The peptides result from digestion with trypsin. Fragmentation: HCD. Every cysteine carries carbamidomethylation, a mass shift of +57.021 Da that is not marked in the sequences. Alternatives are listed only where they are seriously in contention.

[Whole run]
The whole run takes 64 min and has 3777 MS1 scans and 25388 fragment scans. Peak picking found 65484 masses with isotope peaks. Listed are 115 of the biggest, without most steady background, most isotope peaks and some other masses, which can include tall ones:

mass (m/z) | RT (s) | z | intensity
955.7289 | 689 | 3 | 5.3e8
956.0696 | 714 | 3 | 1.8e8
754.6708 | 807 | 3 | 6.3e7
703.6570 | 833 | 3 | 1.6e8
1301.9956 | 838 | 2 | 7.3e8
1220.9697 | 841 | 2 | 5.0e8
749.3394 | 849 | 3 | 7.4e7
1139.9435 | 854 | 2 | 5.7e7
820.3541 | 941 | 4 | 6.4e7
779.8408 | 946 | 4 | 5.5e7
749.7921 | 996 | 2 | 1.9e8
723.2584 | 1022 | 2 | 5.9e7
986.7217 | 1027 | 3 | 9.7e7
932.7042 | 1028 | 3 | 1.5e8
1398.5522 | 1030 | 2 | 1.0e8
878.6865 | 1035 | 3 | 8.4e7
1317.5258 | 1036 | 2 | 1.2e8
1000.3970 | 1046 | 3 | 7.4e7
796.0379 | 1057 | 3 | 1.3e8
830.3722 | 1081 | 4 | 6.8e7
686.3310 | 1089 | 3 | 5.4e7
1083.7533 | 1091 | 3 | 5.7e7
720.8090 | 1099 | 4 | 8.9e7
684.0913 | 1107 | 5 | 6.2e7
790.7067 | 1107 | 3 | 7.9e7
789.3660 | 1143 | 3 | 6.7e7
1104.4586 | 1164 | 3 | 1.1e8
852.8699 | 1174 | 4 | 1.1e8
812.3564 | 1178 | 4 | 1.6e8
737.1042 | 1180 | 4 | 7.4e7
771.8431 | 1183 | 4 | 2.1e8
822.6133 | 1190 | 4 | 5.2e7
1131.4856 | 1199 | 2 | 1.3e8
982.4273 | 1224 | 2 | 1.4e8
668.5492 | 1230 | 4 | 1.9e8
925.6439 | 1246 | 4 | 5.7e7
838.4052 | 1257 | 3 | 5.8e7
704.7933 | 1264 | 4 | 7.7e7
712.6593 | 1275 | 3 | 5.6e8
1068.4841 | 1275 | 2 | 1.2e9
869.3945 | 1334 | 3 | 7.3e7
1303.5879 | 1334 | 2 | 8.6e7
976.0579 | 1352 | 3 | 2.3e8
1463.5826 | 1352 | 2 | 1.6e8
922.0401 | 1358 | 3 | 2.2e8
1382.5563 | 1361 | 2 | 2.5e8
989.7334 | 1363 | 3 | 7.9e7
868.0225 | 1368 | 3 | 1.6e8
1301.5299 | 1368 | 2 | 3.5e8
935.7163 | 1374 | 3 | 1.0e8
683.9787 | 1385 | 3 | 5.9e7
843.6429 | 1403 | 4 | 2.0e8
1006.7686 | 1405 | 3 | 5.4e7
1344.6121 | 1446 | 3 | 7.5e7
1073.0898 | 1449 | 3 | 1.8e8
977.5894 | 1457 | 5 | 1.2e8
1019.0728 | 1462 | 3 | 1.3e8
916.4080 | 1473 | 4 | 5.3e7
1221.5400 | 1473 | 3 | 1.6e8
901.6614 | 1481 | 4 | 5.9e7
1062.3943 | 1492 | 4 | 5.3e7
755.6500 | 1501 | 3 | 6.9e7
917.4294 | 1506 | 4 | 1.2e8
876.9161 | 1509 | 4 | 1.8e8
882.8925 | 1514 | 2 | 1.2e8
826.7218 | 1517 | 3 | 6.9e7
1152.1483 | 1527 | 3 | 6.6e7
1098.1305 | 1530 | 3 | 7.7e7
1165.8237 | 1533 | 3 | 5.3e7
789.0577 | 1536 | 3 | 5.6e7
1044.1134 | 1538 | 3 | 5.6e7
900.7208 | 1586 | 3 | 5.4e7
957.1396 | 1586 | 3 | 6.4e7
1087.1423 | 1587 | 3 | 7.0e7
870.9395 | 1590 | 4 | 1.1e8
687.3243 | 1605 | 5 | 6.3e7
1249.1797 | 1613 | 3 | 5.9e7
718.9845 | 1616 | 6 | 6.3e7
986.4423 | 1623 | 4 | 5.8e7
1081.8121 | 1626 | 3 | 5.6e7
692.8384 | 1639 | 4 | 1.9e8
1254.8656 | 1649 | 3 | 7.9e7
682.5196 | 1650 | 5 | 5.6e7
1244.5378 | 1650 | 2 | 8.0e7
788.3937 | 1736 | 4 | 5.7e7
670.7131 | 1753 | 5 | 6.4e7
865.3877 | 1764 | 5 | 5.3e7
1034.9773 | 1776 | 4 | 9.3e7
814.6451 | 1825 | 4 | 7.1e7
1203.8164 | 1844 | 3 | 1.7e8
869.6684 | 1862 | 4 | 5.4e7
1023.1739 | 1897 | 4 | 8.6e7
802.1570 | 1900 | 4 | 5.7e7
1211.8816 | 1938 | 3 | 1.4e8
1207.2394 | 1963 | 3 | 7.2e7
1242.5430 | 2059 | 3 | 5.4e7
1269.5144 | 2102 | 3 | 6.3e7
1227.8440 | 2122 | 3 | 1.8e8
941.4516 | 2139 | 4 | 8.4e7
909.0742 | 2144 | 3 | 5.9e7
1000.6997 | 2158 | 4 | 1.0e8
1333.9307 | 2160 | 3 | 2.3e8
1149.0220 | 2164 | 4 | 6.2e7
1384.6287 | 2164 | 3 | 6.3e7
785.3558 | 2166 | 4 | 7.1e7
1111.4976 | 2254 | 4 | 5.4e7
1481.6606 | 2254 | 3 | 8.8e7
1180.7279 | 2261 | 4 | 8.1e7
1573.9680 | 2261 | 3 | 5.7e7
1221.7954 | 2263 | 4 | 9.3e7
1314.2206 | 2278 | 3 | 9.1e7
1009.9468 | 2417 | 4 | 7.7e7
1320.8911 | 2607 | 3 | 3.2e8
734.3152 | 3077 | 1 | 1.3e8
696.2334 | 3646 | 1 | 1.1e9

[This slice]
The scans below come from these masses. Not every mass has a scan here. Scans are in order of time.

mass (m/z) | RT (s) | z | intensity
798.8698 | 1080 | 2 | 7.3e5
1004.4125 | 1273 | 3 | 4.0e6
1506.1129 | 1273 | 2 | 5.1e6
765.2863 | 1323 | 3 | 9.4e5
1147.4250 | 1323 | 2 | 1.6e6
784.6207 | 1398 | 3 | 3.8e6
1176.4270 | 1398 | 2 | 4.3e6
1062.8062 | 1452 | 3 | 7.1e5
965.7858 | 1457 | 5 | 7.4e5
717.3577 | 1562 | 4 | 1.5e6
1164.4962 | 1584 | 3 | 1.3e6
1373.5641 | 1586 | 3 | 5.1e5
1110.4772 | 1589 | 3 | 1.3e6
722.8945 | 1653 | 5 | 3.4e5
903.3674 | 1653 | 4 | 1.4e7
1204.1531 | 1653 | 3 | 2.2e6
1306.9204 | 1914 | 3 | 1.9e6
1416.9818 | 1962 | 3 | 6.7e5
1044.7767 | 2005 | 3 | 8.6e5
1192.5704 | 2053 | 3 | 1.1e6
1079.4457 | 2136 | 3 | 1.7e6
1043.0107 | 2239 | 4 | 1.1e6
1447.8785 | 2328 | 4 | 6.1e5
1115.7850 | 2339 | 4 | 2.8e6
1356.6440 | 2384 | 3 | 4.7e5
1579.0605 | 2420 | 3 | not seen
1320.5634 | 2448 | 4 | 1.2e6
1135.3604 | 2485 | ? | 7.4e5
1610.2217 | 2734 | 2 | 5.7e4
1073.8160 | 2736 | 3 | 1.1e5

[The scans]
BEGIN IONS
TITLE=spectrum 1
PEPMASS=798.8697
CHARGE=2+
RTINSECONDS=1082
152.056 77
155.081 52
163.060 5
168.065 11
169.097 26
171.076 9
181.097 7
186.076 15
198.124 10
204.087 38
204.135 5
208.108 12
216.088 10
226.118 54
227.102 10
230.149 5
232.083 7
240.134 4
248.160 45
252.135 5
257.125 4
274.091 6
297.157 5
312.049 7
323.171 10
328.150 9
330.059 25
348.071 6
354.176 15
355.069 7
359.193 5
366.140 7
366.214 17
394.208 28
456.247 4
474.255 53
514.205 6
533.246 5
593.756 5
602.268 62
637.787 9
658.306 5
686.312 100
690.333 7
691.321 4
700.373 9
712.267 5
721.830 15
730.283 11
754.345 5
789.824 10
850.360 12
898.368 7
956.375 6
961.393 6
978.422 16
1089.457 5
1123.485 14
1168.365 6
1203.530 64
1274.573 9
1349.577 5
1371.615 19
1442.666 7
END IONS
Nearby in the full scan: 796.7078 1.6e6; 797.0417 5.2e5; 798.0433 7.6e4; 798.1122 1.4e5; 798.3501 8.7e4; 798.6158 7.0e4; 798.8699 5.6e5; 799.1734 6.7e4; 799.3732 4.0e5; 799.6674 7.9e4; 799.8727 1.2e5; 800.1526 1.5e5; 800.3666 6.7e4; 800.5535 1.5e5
Candidate sequences:
#1 GPAPAPQQCSEPETK (near certain, 99%)
What each peak is: b2 155.081, int PA 169.097, a3 198.124, b3-H2O 208.108, b3 226.118, int EP 227.102, y2-H2O 230.149, int APA 240.134, y2 248.160, int QQ 257.125, int APQ 297.157, b4 323.171, int PET 328.150, int PQQ 354.176, y3-H2O 359.193, a5 366.214, b5 394.208, y4-H2O 456.247, y4 474.255, int PQQC 514.205, y10-NH3(2+) 593.756, y10(2+) 602.268, y11(2+) 637.787, y12(2+) 686.312, y6 690.333, y13(2+) 721.830, int PQQCSE 730.283, y7 850.360, y8-NH3 961.393, y8 978.422, y9-NH3 1089.457, b11 1123.485, y10 1203.530, y11 1274.573, b13 1349.577, y12 1371.615, y13 1442.666

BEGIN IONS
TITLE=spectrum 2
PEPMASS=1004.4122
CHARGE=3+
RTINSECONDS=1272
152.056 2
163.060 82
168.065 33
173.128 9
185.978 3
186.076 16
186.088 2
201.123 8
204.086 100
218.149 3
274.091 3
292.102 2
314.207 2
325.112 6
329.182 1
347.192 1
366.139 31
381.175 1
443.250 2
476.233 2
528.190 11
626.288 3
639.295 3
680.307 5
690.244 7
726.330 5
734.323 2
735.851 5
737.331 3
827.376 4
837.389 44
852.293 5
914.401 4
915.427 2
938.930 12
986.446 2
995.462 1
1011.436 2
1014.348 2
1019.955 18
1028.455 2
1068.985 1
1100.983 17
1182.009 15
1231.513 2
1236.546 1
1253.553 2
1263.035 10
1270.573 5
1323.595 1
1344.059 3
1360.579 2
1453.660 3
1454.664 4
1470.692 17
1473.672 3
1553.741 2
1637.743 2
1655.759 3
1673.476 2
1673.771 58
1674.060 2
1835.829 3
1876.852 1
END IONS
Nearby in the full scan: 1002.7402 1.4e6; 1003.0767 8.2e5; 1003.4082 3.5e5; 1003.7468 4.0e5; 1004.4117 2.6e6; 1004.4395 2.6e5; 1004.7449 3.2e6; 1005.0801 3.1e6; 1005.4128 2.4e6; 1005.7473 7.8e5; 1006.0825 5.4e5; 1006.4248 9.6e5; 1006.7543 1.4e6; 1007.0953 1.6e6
Candidate sequences:
#1 TVLENSTSYEEAK, glycosylated (about 1541 Da of glycan, composition uncertain) (very likely, 90%)
What each peak is: ox HexNAc-2H2O 168.065, a2 173.128, ox HexNAc-H2O 186.076, b2 201.123, ox HexNAc 204.086, y2 218.149, b3 314.207, y3-H2O 329.182, y3 347.192, ox HexHexNAc 366.139, b4 443.250, y4 476.233, ox Hex2HexNAc 528.190, Y2(3+) 626.288, y5 639.295, Y3(3+) 680.307, y6 726.330, Y4(3+) 734.323, Y0(2+) 735.851, y7 827.376, Y1(2+) 837.389, y8 914.401, Y2(2+) 938.930, b9 995.462, y9-NH3 1011.436, Y3(2+) 1019.955, y9 1028.455, Y4(2+) 1100.983, Y5(2+) 1182.009, b11 1253.553, y11 1270.573, Y0 1470.692, Y1 1673.771, Y2 1876.852

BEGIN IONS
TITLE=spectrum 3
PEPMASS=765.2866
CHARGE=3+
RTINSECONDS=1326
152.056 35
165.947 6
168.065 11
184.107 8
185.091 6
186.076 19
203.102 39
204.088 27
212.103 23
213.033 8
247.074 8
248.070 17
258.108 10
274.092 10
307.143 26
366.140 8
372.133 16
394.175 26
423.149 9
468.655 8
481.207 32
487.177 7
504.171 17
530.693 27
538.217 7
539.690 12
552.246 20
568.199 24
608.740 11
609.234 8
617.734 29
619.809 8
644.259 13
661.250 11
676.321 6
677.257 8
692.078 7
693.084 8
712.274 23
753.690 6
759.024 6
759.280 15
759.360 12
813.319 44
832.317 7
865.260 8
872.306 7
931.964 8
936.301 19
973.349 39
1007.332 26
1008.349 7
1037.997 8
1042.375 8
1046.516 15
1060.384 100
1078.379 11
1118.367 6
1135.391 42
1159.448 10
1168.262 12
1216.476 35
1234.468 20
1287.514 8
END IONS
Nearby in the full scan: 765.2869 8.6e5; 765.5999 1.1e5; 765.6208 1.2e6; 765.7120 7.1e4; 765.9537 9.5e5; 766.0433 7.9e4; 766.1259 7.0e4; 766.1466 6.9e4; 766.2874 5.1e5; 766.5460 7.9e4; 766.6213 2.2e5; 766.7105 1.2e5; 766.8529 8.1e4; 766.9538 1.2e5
Candidate sequences:
#1 MDPNCSCAAAGVSCTCASSCK (near certain, 99%)
What each peak is: int PN-CO 184.107, int PN 212.103, b2 247.074, int CS 248.070, y2 307.143, int PNC 372.133, y3 394.175, y4 481.207, y8(2+) 487.177, y9(2+) 530.693, y5 552.246, y11(2+) 608.740, y12(2+) 644.259, y6 712.274, prec-H2O(3+) 759.280, y7 813.319, b7 865.260, b8 936.301, y8 973.349, b9 1007.332, y9-H2O 1042.375, y9 1060.384, b10 1078.379, b11-NH3 1118.367, b11 1135.391, y10 1159.448, y11 1216.476, b12 1234.468, y12 1287.514

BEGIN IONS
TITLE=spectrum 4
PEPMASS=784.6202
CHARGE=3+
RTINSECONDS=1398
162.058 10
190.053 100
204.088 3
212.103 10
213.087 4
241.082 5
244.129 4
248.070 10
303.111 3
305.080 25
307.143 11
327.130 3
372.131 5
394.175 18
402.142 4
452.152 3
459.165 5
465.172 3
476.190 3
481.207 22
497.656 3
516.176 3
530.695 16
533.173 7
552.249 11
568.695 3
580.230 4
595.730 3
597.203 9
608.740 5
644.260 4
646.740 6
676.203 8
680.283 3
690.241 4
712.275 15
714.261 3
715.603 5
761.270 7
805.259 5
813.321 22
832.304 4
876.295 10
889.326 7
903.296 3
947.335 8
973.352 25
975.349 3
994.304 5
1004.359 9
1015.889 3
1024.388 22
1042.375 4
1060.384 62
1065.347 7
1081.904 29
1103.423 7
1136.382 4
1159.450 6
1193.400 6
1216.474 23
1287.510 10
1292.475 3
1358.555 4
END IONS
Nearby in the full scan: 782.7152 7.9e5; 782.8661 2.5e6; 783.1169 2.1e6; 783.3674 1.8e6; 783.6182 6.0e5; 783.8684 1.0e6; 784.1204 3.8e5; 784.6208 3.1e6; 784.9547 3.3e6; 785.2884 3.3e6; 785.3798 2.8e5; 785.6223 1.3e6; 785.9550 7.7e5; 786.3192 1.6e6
Compared with scan 3, the neutral mass is about 58.00 Da heavier. Recurring here: that scan's y8, y9, y9(2+), y10, y11, y11(2+), y12 and y12(2+). Moved by the same mass: that scan's b2 to 305.080, b8 to 994.304, b9 to 1065.347, b10 to 1136.382, b11 to 1193.400.
Candidate sequences:
#1 (ac)-M(ox)DPNCSCAAAGVSCTCASSCK (near certain, 99%)
What each peak is: a1 162.058, b1 190.053, int PN 212.103, int DP 213.087, b2-CH4SO 241.082, int GVS 244.129, int CS 248.070, int CAA 303.111, b2 305.080, y2 307.143, int DPN 327.130, int PNC 372.131, y3 394.175, int PNCS 459.165, y4 481.207, b4 516.176, y9(2+) 530.695, y5 552.249, y10(2+) 580.230, y11(2+) 608.740, y12(2+) 644.260, b5 676.203, y6 712.275, y7 813.321, y8 973.352, b8 994.304, y19(2+) 1024.388, y9-H2O 1042.375, y9 1060.384, b9 1065.347, y20(2+) 1081.904, b10 1136.382, y10 1159.450, b11 1193.400, y11 1216.474, y12 1287.510, b12 1292.475, y13 1358.555

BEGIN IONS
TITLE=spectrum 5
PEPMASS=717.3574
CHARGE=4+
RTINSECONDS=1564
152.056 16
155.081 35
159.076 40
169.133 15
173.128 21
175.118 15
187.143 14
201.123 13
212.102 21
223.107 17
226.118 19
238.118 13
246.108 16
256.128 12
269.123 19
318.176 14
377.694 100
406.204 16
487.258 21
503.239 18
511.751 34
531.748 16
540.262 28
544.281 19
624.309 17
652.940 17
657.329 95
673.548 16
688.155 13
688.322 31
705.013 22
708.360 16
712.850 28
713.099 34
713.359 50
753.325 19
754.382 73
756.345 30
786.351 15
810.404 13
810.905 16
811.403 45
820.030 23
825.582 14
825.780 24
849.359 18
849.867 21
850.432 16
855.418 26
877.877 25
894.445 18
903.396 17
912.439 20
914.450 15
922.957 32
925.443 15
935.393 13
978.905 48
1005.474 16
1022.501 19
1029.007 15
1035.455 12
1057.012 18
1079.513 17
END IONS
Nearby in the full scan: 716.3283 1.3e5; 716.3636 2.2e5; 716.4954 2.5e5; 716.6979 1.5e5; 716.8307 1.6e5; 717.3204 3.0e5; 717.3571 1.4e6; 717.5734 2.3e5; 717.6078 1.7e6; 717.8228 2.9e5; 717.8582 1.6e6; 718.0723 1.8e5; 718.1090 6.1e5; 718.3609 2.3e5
Candidate sequences:
#1 GDAGAPGERGPPGLAGAP(ox)GLRGGAGPP(ox)GPEGGK (long shot, 10%)
#2 GDAGAP(ox)GERGPPGLAGAPGLRGGAGPP(ox)GPEGGK (long shot, 10%)
#3 GDAGAPGERGPP(ox)GLAGAPGLRGGAGPP(ox)GPEGGK (long shot, 10%)
Too few site-determining ions to place the modification firmly.
What each peak is, assuming the first: y8(2+) 377.694, y9(2+) 406.204, y5 487.258, b12(2+) 531.748, y6 544.281, y7 657.329, b25(3+) 705.013, prec-H2O(4+) 712.850, prec-NH3(4+) 713.099, y8 754.382, y9 811.403, y21-NH3(2+) 894.445, b25(2+) 1057.012

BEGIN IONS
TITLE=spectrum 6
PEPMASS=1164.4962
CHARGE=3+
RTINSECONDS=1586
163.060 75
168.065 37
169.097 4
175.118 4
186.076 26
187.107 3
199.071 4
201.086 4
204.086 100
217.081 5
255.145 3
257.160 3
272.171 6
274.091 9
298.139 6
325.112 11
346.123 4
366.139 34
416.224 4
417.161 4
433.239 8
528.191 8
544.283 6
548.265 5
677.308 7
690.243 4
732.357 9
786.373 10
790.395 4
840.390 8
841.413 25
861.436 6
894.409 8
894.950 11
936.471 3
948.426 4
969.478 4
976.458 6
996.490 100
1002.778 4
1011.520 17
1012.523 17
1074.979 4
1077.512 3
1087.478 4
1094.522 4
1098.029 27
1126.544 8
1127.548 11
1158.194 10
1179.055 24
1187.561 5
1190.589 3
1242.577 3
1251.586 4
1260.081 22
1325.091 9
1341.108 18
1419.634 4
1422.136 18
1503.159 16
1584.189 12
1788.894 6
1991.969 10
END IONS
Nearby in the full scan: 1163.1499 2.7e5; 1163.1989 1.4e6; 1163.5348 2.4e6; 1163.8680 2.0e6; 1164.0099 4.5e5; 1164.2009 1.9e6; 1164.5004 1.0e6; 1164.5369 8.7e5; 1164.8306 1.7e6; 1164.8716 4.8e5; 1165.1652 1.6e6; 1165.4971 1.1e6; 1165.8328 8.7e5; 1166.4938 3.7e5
Candidate sequences:
#1 KQLNDTLDAIEDGTQK with an N-glycan of about 1703 Da, composition not settled (very likely, 90%)
What each peak is: ox HexNAc-2H2O 168.065, ox HexNAc-H2O 186.076, int DT-H2O 199.071, ox HexNAc 204.086, int DT 217.081, b2 257.160, ox HexHexNAc 366.139, y4 433.239, ox Hex2HexNAc 528.191, y5 548.265, y6 677.308, Y2(3+) 732.357, Y3(3+) 786.373, y7 790.395, Y4(3+) 840.390, y8 861.436, Y5(3+) 894.409, Y0(2+) 894.950, y9 976.458, Y1(2+) 996.490, Y2(2+) 1098.029, Y3(2+) 1179.055, y11 1190.589, Y4(2+) 1260.081, Y5(2+) 1341.108, Y0 1788.894, Y1 1991.969

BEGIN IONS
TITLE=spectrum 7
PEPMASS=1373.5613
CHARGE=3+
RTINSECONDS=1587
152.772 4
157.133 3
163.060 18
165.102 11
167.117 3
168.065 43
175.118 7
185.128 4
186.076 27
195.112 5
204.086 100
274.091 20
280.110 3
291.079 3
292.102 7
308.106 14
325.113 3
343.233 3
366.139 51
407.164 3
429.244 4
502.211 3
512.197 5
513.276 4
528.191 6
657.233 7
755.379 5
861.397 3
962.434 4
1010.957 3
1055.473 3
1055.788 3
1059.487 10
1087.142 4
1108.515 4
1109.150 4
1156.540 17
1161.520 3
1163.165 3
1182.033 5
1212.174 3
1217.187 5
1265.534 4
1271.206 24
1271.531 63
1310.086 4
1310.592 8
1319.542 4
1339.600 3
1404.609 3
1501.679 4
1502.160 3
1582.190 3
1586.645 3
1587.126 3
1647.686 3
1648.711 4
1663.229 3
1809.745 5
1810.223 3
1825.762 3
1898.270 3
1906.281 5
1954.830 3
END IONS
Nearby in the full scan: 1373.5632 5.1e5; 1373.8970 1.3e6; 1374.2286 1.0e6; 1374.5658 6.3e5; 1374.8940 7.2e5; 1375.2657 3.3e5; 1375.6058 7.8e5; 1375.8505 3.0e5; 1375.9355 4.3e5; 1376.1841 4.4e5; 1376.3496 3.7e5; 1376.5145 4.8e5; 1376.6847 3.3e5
Candidate sequences: unassigned

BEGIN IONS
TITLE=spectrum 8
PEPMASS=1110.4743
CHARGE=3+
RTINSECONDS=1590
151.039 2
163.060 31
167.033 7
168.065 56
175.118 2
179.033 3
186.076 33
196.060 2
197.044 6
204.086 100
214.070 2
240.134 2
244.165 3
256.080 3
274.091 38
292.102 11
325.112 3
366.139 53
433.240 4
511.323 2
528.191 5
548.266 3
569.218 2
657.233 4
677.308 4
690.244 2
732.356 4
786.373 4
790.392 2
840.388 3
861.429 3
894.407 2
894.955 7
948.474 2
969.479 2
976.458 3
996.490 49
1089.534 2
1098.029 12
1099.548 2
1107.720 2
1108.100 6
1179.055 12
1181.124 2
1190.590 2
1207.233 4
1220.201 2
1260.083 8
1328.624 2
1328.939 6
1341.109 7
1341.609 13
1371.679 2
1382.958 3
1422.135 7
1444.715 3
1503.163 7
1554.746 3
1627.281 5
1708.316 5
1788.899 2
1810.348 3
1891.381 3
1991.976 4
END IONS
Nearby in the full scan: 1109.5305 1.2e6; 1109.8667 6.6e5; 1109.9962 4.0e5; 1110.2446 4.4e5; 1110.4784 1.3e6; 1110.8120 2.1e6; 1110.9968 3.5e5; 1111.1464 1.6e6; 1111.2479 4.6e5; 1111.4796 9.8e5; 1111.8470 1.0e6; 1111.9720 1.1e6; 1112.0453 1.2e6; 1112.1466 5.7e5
Candidate sequences:
#1 KQLNDTLDAIEDGTQK plus an N-glycan near 1541 Da; its composition is open (very likely, 90%)
What each peak is: ox HexNAc-2H2O 168.065, ox HexNAc-H2O 186.076, ox HexNAc 204.086, b2-NH3 240.134, ox HexHexNAc 366.139, y4 433.240, ox Hex2HexNAc 528.191, y5 548.266, y6 677.308, Y2(3+) 732.356, Y3(3+) 786.373, y7 790.392, Y4(3+) 840.388, y8 861.429, Y5(3+) 894.407, Y0(2+) 894.955, y9 976.458, Y1(2+) 996.490, y10 1089.534, Y2(2+) 1098.029, Y3(2+) 1179.055, y11 1190.590, Y4(2+) 1260.083, Y5(2+) 1341.109, Y5(2+) isotope 1341.609, Y0 1788.899, Y1 1991.976

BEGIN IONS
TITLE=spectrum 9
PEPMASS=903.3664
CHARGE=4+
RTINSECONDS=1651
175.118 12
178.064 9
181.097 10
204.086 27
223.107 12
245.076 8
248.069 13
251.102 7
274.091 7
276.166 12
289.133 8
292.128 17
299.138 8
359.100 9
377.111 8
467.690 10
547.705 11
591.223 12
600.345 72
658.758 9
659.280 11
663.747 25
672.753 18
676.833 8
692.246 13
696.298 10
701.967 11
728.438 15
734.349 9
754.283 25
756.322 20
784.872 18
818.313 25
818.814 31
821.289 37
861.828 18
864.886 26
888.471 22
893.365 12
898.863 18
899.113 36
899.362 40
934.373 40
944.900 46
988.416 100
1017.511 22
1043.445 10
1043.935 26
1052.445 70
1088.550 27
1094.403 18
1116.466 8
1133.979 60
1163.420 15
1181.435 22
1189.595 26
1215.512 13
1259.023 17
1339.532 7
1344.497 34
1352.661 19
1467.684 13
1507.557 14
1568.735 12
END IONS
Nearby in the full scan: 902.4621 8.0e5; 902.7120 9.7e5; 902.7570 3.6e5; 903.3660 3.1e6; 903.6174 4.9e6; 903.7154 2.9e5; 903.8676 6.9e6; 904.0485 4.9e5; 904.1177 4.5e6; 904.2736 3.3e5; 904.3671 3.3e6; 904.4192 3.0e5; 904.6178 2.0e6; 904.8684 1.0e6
Candidate sequences:
#1 KCQCDELCSYYQSCCTDYTAECKPQVTR (near certain, 99%)
What each peak is: y1 175.118, int SY-CO 223.107, int DE 245.076, int CS 248.069, int SY 251.102, y2 276.166, b2 289.133, int YQ 292.128, int CTD-H2O 359.100, int CTD 377.111, b7(2+) 467.690, b8(2+) 547.705, b9(2+) 591.223, y5 600.345, y16(3+) 659.280, b10-H2O(2+) 663.747, b10(2+) 672.753, y11(2+) 676.833, b5 692.246, y17(3+) 701.967, y6 728.438, y12(2+) 734.349, b11(2+) 754.283, y18(3+) 756.322, y13(2+) 784.872, b12(2+) 818.313, b12(2+) isotope 818.814, b6 821.289, b13(2+) 861.828, y14(2+) 864.886, y7 888.471, prec-H2O(4+) 898.863, prec-NH3(4+) 899.113, prec-NH3(4+) isotope 899.362, b7 934.373, y15(2+) 944.900, y16(2+) 988.416, y8 1017.511, y17-H2O(2+) 1043.445, y17-NH3(2+) 1043.935, y17(2+) 1052.445, y9 1088.550, b8 1094.403, y18(2+) 1133.979, b9-H2O 1163.420, b9 1181.435, y10 1189.595, y19(2+) 1215.512, y20(2+) 1259.023, b10 1344.497, y11 1352.661, y12 1467.684, b11 1507.557, y13 1568.735

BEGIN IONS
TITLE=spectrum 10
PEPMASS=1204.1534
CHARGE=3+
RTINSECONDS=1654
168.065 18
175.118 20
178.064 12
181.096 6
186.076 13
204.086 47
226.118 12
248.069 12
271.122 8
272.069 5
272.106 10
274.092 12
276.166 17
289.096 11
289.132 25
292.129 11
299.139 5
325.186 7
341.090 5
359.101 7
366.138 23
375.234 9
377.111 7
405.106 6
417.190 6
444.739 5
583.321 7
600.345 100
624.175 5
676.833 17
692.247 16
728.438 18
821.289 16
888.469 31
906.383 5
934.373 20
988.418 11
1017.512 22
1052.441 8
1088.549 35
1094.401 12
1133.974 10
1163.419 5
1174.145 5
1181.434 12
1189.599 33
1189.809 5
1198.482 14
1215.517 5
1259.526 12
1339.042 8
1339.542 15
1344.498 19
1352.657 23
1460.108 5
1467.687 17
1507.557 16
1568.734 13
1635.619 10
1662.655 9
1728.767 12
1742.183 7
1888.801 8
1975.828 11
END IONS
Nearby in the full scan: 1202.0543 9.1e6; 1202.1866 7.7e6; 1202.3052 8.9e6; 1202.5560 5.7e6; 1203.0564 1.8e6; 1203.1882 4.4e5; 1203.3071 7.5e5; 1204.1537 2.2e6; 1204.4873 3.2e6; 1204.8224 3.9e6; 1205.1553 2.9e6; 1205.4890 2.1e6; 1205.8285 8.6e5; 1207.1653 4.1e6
The same neutral mass as scan 9, in a different charge state and at about the same time. The peaks in common include scan 9's y11, y11(2+), y12, y13, y16(2+), y17(2+), y18(2+) and y19(2+).
Candidate sequences:
#1 KCQCDELCSYYQSCCTDYTAECKPQVTR (near certain, 99%)
What each peak is: y1 175.118, int PQ 226.118, int CS 248.069, b2-H2O 271.122, b2-NH3 272.106, y2 276.166, int CQ 289.096, b2 289.132, int YQ 292.129, int PQV 325.186, int CTD-H2O 359.101, y3 375.234, int CTD 377.111, int CDE 405.106, b3 417.190, y7(2+) 444.739, y5-NH3 583.321, y5 600.345, y11(2+) 676.833, b5 692.247, y6 728.438, b6 821.289, y7 888.469, a7 906.383, b7 934.373, y16(2+) 988.418, y8 1017.512, y17(2+) 1052.441, y9 1088.549, b8 1094.401, y18(2+) 1133.974, b9-H2O 1163.419, b9 1181.434, y10 1189.599, prec-NH3(3+) 1198.482, y19(2+) 1215.517, y21(2+) 1339.042, y21(2+) isotope 1339.542, b10 1344.498, y11 1352.657, y23(2+) 1460.108, y12 1467.687, b11 1507.557, y13 1568.734, b12 1635.619, y14 1728.767, y15 1888.801, y16 1975.828

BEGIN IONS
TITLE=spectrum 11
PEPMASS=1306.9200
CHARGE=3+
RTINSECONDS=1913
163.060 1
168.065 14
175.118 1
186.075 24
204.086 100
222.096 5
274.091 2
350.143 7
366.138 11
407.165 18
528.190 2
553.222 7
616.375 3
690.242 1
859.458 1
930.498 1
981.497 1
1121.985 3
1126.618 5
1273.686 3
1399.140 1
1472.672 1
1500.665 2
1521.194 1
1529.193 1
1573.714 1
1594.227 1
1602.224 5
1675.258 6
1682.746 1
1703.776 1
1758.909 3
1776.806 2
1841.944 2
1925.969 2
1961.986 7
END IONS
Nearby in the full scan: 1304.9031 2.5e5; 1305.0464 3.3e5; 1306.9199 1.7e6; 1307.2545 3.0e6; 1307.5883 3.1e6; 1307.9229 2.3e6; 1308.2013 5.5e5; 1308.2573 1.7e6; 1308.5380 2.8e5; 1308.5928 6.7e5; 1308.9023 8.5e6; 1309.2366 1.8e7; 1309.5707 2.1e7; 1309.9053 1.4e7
Candidate sequences:
#1 NGSGAVFPVAGADVQTLR plus an N-glycan near 2159 Da; its composition is open, taking the precursor as the M+1 isotope peak (very likely, 90%)
What each peak is: ox HexNAc-2H2O 168.065, y1 175.118, ox HexNAc-H2O 186.075, ox HexNAc 204.086, ox HexHexNAc 366.138, ox Hex2HexNAc 528.190, y5 616.375, y8 859.458, y9 930.498, Y1(2+) 981.497, y11 1126.618, y12 1273.686, Y0 1758.909, Y1 1961.986

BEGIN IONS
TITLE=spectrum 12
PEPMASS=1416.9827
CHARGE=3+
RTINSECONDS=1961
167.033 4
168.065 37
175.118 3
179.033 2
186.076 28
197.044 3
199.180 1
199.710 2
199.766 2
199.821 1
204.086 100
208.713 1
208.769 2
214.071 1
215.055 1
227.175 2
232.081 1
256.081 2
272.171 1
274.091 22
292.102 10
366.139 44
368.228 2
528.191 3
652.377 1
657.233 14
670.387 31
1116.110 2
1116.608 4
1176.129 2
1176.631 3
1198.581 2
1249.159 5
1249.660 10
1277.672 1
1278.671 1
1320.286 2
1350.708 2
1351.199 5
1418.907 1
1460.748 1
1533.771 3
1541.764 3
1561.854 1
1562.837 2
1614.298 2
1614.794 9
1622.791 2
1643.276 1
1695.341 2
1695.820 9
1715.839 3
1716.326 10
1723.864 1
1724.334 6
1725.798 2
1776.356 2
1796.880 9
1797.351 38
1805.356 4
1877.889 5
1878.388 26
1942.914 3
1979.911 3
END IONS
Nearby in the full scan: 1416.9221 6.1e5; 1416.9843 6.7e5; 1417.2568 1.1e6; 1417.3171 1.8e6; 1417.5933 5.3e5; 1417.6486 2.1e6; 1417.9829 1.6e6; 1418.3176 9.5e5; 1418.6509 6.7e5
Candidate sequences: no confident match

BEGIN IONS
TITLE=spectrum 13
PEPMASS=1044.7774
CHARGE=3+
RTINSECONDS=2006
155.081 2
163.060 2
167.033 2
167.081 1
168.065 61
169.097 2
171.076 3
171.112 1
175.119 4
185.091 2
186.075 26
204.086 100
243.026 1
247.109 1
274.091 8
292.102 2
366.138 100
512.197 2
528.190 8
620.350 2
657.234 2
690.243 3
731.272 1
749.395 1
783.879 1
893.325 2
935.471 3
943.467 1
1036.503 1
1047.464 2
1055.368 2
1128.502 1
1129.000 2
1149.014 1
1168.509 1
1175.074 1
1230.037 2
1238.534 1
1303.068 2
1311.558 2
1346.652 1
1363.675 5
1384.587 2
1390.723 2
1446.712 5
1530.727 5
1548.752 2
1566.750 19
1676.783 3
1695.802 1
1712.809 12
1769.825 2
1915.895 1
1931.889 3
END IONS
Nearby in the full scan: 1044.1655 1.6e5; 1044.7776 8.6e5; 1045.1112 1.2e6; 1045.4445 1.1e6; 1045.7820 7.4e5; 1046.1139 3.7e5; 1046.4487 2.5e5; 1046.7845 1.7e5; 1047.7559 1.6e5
Candidate sequences:
#1 NNTVWEFANIR plus an N-glycan near 1769 Da; its composition is open (very likely, 90%)
What each peak is: ox HexNAc-2H2O 168.065, y1 175.119, ox HexNAc-H2O 186.075, ox HexNAc 204.086, ox HexHexNAc 366.138, ox HexHexNAcFuc 512.197, ox Hex2HexNAc 528.190, y5 620.350, y6 749.395, Y1(2+) 783.879, y7 935.471, Y4(2+) 1047.464, Y5(2+) 1128.502, Y5(2+) isotope 1129.000, Y0 1363.675, Y1 1566.750, Y1+Fuc 1712.809, Y2 1769.825, Y2+Fuc 1915.895, Y3 1931.889

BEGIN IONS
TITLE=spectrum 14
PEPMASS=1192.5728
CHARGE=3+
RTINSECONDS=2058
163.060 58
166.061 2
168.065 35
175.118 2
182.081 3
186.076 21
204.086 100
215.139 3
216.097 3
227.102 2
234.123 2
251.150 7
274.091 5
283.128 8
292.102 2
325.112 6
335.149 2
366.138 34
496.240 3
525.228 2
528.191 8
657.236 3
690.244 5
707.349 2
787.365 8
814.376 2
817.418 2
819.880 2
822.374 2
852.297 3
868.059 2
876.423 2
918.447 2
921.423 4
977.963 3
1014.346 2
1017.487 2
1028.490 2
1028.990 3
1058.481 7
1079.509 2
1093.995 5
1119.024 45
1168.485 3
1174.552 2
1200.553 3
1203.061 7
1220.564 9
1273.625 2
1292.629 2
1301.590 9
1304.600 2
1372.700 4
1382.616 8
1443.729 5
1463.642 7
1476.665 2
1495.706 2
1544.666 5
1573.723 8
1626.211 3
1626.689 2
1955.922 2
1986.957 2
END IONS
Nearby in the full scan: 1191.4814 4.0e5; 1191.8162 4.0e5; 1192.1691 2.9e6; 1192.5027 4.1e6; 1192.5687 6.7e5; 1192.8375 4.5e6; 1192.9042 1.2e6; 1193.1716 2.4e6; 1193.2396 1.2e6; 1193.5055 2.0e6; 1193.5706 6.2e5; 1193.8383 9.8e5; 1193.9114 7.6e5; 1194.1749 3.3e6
Candidate sequences: no peptide assigned

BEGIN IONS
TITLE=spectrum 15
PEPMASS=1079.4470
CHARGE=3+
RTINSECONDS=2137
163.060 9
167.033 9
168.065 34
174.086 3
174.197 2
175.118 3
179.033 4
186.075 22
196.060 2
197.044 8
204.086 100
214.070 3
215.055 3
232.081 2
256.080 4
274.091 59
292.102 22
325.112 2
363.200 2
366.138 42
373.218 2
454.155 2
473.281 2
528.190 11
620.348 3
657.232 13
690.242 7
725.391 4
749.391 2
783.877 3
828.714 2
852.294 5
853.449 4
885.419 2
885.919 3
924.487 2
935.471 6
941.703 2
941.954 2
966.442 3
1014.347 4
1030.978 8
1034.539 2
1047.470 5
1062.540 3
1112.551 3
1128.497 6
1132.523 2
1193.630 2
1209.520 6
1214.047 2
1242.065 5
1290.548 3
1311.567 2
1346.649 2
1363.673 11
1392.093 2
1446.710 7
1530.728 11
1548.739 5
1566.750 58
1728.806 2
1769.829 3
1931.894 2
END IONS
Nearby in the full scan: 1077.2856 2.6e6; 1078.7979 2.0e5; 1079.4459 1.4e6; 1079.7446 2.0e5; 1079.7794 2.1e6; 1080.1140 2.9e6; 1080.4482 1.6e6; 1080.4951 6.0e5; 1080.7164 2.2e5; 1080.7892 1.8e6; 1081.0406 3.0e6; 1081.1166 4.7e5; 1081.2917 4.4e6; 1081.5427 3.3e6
Candidate sequences:
#1 N(HexNAc3Hex6NeuAc1)NTVWEFANIR (very likely, 90%)
What each peak is: ox HexNAc-2H2O 168.065, y1 175.118, ox HexNAc-H2O 186.075, ox HexNAc 204.086, ox NeuAc-H2O 274.091, ox NeuAc 292.102, ox HexHexNAc 366.138, y4 473.281, ox Hex2HexNAc 528.190, y5 620.348, ox HexHexNAcNeuAc 657.232, y6 749.391, Y1(2+) 783.877, Y2(2+) 885.419, Y2(2+) isotope 885.919, y7 935.471, Y3(2+) 966.442, y8 1034.539, Y4(2+) 1047.470, Y5(2+) 1128.497, Y0 1363.673, Y1 1566.750, Y2 1769.829, Y3 1931.894

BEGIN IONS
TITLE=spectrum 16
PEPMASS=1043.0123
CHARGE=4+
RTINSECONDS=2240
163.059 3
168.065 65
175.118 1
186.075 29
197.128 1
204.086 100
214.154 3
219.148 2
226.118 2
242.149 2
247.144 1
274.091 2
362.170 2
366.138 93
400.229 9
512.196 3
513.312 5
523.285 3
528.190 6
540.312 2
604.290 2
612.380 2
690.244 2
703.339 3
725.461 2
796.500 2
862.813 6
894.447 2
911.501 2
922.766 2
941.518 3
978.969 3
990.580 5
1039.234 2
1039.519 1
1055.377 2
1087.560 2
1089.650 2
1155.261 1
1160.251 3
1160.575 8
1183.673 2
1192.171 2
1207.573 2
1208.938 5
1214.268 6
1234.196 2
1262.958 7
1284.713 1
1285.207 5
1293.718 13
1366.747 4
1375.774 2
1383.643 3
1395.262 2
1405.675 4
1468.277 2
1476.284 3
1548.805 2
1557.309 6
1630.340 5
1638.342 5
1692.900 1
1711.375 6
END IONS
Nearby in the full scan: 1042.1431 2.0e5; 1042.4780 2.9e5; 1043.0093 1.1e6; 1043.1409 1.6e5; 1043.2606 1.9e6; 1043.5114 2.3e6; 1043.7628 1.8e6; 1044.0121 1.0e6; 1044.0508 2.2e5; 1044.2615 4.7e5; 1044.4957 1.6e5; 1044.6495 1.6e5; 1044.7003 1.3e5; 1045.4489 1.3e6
Candidate sequences:
#1 QLINALQINNTAVGHALVLPAGR carrying about 1785 Da of N-glycan of unsettled composition, taking the precursor as the M+1 isotope peak (very likely, 90%)
What each peak is: ox HexNAc-2H2O 168.065, y1 175.118, ox HexNAc-H2O 186.075, ox HexNAc 204.086, a2 214.154, int PAG 226.118, b2 242.149, ox HexHexNAc 366.138, y4 400.229, y5 513.312, b5-NH3 523.285, ox Hex2HexNAc 528.190, b5 540.312, y6 612.380, y7 725.461, y8 796.500, Y1(3+) 862.813, y10 990.580, y11 1089.650, Y0(2+) 1192.171, Y1(2+) 1293.718, y14 1375.774, Y2(2+) 1395.262, Y3(2+) 1476.284, Y4(2+) 1557.309, Y5(2+) 1638.342

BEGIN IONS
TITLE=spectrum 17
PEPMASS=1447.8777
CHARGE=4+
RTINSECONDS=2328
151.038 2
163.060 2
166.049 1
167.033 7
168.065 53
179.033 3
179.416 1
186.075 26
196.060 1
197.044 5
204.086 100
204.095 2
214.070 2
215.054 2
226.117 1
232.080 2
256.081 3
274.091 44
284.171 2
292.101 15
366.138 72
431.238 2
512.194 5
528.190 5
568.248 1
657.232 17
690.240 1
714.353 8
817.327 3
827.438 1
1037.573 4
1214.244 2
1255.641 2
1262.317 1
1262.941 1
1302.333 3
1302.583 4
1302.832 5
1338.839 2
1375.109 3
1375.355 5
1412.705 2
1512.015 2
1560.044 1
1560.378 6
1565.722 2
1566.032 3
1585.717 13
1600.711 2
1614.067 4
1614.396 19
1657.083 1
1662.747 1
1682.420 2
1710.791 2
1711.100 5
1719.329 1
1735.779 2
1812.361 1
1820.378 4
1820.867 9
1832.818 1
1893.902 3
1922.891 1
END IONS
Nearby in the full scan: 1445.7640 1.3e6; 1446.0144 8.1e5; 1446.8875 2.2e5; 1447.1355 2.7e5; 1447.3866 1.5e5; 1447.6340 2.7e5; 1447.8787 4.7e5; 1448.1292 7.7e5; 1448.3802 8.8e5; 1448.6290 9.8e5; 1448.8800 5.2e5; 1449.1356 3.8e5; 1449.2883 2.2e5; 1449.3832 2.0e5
Candidate sequences: no reliable match

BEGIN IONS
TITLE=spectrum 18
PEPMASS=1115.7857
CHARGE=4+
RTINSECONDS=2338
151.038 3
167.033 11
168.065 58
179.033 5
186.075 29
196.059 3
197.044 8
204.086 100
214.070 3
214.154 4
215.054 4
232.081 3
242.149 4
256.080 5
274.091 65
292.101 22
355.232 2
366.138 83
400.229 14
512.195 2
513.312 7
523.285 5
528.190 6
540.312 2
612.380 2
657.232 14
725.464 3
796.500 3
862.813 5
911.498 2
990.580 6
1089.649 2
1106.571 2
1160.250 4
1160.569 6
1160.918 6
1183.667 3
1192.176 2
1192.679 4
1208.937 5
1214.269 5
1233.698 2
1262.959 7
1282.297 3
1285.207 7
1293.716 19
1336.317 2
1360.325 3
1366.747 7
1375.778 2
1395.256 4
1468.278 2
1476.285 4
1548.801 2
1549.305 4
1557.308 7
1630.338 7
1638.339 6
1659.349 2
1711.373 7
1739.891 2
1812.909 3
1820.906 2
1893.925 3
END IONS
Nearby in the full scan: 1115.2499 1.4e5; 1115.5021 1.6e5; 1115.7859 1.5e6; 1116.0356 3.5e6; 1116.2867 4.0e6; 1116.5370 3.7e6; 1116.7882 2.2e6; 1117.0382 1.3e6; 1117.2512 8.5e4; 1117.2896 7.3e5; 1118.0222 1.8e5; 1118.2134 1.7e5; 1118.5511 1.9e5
Candidate sequences:
#1 QLINALQINNTAVGHALVLPAGR plus an N-glycan near 2077 Da; its composition is open (very likely, 90%)
What each peak is: ox HexNAc-2H2O 168.065, ox HexNAc-H2O 186.075, ox HexNAc 204.086, a2 214.154, b2 242.149, b3 355.232, ox HexHexNAc 366.138, y4 400.229, ox HexHexNAcFuc 512.195, y5 513.312, b5-NH3 523.285, ox Hex2HexNAc 528.190, b5 540.312, y6 612.380, y7 725.464, y8 796.500, Y1(3+) 862.813, Y1+Fuc(3+) 911.498, y10 990.580, y11 1089.649, Y0(2+) 1192.176, Y0(2+) isotope 1192.679, Y1(2+) 1293.716, Y1+Fuc(2+) 1366.747, y14 1375.778, Y2(2+) 1395.256, Y2+Fuc(2+) 1468.278, Y3(2+) 1476.285, Y4(2+) 1557.308, Y5(2+) 1638.339

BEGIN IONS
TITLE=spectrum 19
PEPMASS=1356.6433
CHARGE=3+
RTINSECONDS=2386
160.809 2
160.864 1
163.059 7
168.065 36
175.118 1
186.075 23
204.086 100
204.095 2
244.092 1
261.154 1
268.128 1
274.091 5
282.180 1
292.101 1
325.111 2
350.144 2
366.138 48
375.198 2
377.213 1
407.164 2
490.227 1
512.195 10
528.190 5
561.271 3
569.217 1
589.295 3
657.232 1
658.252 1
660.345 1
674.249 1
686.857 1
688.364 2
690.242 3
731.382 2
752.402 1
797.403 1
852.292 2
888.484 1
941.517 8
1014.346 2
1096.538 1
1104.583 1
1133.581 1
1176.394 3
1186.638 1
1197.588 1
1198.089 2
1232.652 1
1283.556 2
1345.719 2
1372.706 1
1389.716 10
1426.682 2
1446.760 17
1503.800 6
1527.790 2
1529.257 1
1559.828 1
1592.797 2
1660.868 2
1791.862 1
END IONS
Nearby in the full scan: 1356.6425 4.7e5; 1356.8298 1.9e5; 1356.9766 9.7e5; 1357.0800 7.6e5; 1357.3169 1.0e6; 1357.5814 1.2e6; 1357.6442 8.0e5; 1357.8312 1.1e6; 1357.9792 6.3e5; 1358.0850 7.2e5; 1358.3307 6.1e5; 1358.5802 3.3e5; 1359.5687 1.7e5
Candidate sequences: no reliable match

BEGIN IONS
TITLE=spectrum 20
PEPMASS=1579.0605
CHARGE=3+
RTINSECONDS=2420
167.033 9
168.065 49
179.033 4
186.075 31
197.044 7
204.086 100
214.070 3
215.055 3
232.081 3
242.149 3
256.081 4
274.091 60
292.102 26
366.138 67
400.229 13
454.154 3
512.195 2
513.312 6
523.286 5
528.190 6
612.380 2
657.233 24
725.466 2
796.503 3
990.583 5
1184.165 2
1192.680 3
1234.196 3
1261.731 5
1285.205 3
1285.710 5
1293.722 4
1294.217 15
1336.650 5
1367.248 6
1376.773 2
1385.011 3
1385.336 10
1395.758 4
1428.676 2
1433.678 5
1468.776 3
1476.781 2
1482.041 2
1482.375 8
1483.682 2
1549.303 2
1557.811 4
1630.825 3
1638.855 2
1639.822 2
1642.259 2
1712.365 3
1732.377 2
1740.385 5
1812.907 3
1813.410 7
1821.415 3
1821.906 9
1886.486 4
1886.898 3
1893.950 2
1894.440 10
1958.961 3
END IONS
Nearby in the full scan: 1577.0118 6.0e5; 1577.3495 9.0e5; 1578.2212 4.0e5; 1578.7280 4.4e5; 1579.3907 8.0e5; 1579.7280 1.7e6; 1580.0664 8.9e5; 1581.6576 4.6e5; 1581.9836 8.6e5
Candidate sequences: unidentified

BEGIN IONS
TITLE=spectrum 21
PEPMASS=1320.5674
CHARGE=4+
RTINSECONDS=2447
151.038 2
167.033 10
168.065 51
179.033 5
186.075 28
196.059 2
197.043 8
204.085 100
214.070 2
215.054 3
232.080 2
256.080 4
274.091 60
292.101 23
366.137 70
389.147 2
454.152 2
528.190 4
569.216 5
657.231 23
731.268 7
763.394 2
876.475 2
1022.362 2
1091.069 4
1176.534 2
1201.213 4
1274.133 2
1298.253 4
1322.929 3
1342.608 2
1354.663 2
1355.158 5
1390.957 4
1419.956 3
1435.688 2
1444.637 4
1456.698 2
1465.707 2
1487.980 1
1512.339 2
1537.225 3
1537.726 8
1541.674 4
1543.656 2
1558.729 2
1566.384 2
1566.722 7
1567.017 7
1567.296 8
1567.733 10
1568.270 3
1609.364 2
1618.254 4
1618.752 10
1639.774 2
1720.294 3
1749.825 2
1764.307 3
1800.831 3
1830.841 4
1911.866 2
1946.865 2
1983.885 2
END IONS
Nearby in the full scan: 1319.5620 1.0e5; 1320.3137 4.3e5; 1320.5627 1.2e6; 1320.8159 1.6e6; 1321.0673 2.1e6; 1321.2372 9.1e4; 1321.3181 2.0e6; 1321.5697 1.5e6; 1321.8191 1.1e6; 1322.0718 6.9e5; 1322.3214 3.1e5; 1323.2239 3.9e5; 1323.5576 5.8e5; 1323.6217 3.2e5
Candidate sequences: unknown

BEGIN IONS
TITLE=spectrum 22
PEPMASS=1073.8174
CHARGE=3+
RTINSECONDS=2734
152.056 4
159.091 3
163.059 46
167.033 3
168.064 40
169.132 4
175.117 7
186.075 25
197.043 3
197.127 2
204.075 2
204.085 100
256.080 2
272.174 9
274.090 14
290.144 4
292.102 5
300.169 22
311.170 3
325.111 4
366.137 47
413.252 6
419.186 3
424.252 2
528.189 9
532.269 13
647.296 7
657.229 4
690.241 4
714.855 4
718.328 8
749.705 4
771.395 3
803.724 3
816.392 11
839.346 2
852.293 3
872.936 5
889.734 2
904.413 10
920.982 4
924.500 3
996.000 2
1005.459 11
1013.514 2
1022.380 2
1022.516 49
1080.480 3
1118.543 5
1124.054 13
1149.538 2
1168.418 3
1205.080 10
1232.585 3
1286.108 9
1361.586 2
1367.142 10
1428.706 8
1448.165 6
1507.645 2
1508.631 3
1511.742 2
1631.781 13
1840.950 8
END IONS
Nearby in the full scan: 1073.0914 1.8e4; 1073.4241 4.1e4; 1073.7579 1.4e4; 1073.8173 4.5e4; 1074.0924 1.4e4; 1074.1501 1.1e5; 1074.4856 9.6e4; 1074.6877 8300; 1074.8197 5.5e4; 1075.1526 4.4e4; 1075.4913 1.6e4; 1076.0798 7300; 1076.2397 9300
Candidate sequences:
#1 LWLPVNLTWADLEDR carrying about 1378 Da of N-glycan of unsettled composition (very likely, 90%)
What each peak is: imm W 159.091, ox HexNAc-2H2O 168.064, int PV-CO 169.132, y1 175.117, ox HexNAc-H2O 186.075, int PV 197.127, ox HexNAc 204.085, a2 272.174, y2 290.144, b2 300.169, int PVN 311.170, ox HexHexNAc 366.137, b3 413.252, y3 419.186, int LPVN 424.252, ox Hex2HexNAc 528.189, y4 532.269, y5 647.296, y12(2+) 714.855, y6 718.328, Y2(3+) 749.705, y13(2+) 771.395, Y3(3+) 803.724, y7 904.413, Y0(2+) 920.982, y8 1005.459, Y1(2+) 1022.516, y9 1118.543, Y2(2+) 1124.054, Y3(2+) 1205.080, y10 1232.585, Y4(2+) 1286.108, Y5(2+) 1367.142, y12 1428.706, Y0 1840.950

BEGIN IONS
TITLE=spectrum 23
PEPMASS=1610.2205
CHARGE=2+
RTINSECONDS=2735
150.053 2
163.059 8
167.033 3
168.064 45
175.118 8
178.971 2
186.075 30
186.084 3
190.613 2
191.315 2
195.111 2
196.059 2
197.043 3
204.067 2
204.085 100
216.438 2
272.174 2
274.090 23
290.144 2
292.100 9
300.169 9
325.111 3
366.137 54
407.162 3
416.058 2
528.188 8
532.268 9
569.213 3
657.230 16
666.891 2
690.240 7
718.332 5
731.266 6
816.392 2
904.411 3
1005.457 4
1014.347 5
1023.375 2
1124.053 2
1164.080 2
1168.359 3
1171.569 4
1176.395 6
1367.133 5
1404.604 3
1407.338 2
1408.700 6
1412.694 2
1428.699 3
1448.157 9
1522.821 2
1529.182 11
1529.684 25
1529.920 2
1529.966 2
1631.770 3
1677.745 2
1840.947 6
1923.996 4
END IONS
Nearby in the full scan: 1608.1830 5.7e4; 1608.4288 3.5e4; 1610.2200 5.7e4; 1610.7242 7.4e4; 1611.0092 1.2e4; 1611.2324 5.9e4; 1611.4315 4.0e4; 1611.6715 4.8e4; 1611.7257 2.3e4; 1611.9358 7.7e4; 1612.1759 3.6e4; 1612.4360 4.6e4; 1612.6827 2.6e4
Candidate sequences:
#1 LWLPVNLTWADLEDR, glycosylated (about 1378 Da of glycan, composition uncertain) (very likely, 90%)
What each peak is: ox HexNAc-2H2O 168.064, y1 175.118, ox HexNAc-H2O 186.075, ox HexNAc 204.085, a2 272.174, y2 290.144, b2 300.169, ox HexHexNAc 366.137, ox Hex2HexNAc 528.188, y4 532.268, y6 718.332, y7 904.411, y8 1005.457, Y2(2+) 1124.053, Y5(2+) 1367.133, y12 1428.699, Y0 1840.947

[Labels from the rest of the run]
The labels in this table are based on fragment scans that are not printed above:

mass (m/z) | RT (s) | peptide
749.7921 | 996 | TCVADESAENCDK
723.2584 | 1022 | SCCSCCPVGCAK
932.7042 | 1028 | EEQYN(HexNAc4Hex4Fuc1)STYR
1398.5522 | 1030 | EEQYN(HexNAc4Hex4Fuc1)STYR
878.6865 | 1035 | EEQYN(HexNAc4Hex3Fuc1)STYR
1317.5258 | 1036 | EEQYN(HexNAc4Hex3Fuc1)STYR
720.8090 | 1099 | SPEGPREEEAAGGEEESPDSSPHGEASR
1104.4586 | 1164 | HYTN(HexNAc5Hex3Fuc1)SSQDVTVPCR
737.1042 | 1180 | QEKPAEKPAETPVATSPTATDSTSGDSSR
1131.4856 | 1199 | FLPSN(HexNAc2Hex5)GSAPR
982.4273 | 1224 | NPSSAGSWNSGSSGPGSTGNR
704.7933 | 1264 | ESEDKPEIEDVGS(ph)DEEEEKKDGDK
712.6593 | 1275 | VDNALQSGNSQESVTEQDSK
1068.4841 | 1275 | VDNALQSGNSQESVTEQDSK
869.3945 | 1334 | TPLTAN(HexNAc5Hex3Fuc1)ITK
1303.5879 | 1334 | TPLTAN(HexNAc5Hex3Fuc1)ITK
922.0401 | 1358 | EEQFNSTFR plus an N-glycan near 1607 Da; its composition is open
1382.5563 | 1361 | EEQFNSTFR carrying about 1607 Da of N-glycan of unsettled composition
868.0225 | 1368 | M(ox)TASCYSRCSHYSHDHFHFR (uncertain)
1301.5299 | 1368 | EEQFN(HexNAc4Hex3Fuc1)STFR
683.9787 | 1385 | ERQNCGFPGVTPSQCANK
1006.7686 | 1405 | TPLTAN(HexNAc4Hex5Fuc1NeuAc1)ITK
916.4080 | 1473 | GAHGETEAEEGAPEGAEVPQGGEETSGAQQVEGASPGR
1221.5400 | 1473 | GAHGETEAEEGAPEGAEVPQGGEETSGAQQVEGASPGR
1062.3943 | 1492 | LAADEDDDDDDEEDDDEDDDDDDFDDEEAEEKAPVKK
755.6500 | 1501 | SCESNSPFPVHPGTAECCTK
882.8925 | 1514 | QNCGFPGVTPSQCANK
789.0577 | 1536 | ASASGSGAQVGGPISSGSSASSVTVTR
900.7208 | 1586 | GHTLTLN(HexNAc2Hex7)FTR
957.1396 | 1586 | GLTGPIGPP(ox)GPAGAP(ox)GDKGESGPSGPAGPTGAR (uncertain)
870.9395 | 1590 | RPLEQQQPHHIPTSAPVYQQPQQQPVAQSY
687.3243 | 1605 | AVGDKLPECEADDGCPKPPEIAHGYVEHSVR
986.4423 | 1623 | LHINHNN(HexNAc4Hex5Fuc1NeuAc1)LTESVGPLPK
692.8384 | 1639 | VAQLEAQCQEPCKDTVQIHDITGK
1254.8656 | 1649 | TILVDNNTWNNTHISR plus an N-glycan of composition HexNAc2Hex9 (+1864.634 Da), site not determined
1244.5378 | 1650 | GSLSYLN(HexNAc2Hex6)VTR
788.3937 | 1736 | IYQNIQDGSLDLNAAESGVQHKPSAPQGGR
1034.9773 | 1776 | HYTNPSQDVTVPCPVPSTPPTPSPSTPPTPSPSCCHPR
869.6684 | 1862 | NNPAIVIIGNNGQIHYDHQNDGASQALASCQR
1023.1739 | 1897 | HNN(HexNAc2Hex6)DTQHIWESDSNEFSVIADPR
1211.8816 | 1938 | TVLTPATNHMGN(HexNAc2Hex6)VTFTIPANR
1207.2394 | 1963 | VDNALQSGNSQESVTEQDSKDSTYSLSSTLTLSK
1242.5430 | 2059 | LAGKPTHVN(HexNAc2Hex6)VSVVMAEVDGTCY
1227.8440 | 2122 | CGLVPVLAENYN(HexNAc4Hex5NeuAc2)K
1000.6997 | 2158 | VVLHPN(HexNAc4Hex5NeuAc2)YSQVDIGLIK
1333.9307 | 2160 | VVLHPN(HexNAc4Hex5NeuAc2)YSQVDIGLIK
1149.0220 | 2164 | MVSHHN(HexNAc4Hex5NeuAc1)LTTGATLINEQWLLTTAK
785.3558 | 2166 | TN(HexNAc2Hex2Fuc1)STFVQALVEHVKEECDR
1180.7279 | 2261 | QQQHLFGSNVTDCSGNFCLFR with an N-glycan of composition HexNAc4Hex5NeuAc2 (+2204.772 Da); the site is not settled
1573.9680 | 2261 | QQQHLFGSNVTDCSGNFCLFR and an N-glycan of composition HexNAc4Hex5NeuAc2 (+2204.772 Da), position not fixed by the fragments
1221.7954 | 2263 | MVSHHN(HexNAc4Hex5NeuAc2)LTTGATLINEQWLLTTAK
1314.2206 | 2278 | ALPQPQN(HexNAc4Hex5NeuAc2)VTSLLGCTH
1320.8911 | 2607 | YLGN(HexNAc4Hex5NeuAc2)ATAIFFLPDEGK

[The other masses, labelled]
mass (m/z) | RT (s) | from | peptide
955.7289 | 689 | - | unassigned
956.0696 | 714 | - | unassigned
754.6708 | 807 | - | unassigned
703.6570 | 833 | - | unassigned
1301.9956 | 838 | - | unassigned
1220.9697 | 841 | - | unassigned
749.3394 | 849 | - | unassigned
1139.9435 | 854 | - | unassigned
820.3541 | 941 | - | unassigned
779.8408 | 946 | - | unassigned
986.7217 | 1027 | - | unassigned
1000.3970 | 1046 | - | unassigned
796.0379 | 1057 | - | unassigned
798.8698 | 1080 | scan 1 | GPAPAPQQCSEPETK
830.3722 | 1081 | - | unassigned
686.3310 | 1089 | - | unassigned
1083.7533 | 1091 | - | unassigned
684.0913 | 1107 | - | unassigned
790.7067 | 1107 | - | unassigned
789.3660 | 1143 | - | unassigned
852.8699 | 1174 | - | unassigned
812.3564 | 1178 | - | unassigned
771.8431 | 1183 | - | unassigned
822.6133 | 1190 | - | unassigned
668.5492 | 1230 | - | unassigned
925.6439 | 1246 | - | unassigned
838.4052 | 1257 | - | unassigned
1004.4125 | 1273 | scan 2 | TVLENSTSYEEAK, glycosylated (about 1541 Da of glycan, composition uncertain)
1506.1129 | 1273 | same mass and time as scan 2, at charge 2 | TVLENSTSYEEAK plus an N-glycan near 1541 Da; its composition is open
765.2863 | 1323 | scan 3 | MDPNCSCAAAGVSCTCASSCK
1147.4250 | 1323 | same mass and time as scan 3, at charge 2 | MDPNCSCAAAGVSCTCASSCK
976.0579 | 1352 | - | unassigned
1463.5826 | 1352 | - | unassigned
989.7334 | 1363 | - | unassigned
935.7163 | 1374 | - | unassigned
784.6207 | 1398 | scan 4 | (ac)-M(ox)DPNCSCAAAGVSCTCASSCK
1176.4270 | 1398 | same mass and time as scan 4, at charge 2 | (ac)-M(ox)DPNCSCAAAGVSCTCASSCK
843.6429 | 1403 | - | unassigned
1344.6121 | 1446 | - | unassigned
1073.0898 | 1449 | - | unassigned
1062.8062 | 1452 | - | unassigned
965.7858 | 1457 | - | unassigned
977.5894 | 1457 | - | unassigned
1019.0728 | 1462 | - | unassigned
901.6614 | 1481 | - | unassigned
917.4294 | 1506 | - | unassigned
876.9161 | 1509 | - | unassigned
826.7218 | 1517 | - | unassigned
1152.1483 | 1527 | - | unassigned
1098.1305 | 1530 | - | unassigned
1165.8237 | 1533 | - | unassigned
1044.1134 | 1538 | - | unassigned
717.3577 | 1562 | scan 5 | GDAGAPGERGPPGLAGAP(ox)GLRGGAGPP(ox)GPEGGK (only a guess)
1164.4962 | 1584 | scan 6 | KQLNDTLDAIEDGTQK with an N-glycan of about 1703 Da, composition not settled
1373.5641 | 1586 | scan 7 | unassigned
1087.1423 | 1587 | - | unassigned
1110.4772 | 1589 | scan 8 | KQLNDTLDAIEDGTQK, glycosylated (about 1541 Da of glycan, composition uncertain)
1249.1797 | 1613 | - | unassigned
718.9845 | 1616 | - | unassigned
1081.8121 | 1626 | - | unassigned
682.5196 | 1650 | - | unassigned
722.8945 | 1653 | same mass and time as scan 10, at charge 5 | KCQCDELCSYYQSCCTDYTAECKPQVTR
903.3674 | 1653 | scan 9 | KCQCDELCSYYQSCCTDYTAECKPQVTR
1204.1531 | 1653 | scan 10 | KCQCDELCSYYQSCCTDYTAECKPQVTR
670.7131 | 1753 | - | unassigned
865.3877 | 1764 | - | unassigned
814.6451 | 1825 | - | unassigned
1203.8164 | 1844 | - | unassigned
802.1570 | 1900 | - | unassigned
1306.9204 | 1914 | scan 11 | NGSGAVFPVAGADVQTLR carrying about 2159 Da of N-glycan of unsettled composition, taking the precursor as the M+1 isotope peak
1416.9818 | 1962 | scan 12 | unassigned
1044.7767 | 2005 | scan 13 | NNTVWEFANIR plus an N-glycan near 1769 Da; its composition is open
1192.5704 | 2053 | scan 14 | unassigned
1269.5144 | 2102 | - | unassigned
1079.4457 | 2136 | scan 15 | N(HexNAc3Hex6NeuAc1)NTVWEFANIR
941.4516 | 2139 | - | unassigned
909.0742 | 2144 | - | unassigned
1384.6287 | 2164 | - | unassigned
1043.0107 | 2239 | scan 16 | QLINALQINNTAVGHALVLPAGR carrying about 1785 Da of N-glycan of unsettled composition, taking the precursor as the M+1 isotope peak
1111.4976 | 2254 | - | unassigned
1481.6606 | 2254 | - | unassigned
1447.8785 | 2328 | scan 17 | unassigned
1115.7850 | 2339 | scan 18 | QLINALQINNTAVGHALVLPAGR with an N-glycan of about 2077 Da, composition not settled
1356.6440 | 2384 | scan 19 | unassigned
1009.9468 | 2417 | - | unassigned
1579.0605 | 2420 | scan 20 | unassigned
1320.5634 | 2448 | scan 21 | unassigned
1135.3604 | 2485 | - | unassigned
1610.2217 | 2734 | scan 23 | LWLPVNLTWADLEDR carrying about 1378 Da of N-glycan of unsettled composition
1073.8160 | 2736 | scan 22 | LWLPVNLTWADLEDR, glycosylated (about 1378 Da of glycan, composition uncertain)
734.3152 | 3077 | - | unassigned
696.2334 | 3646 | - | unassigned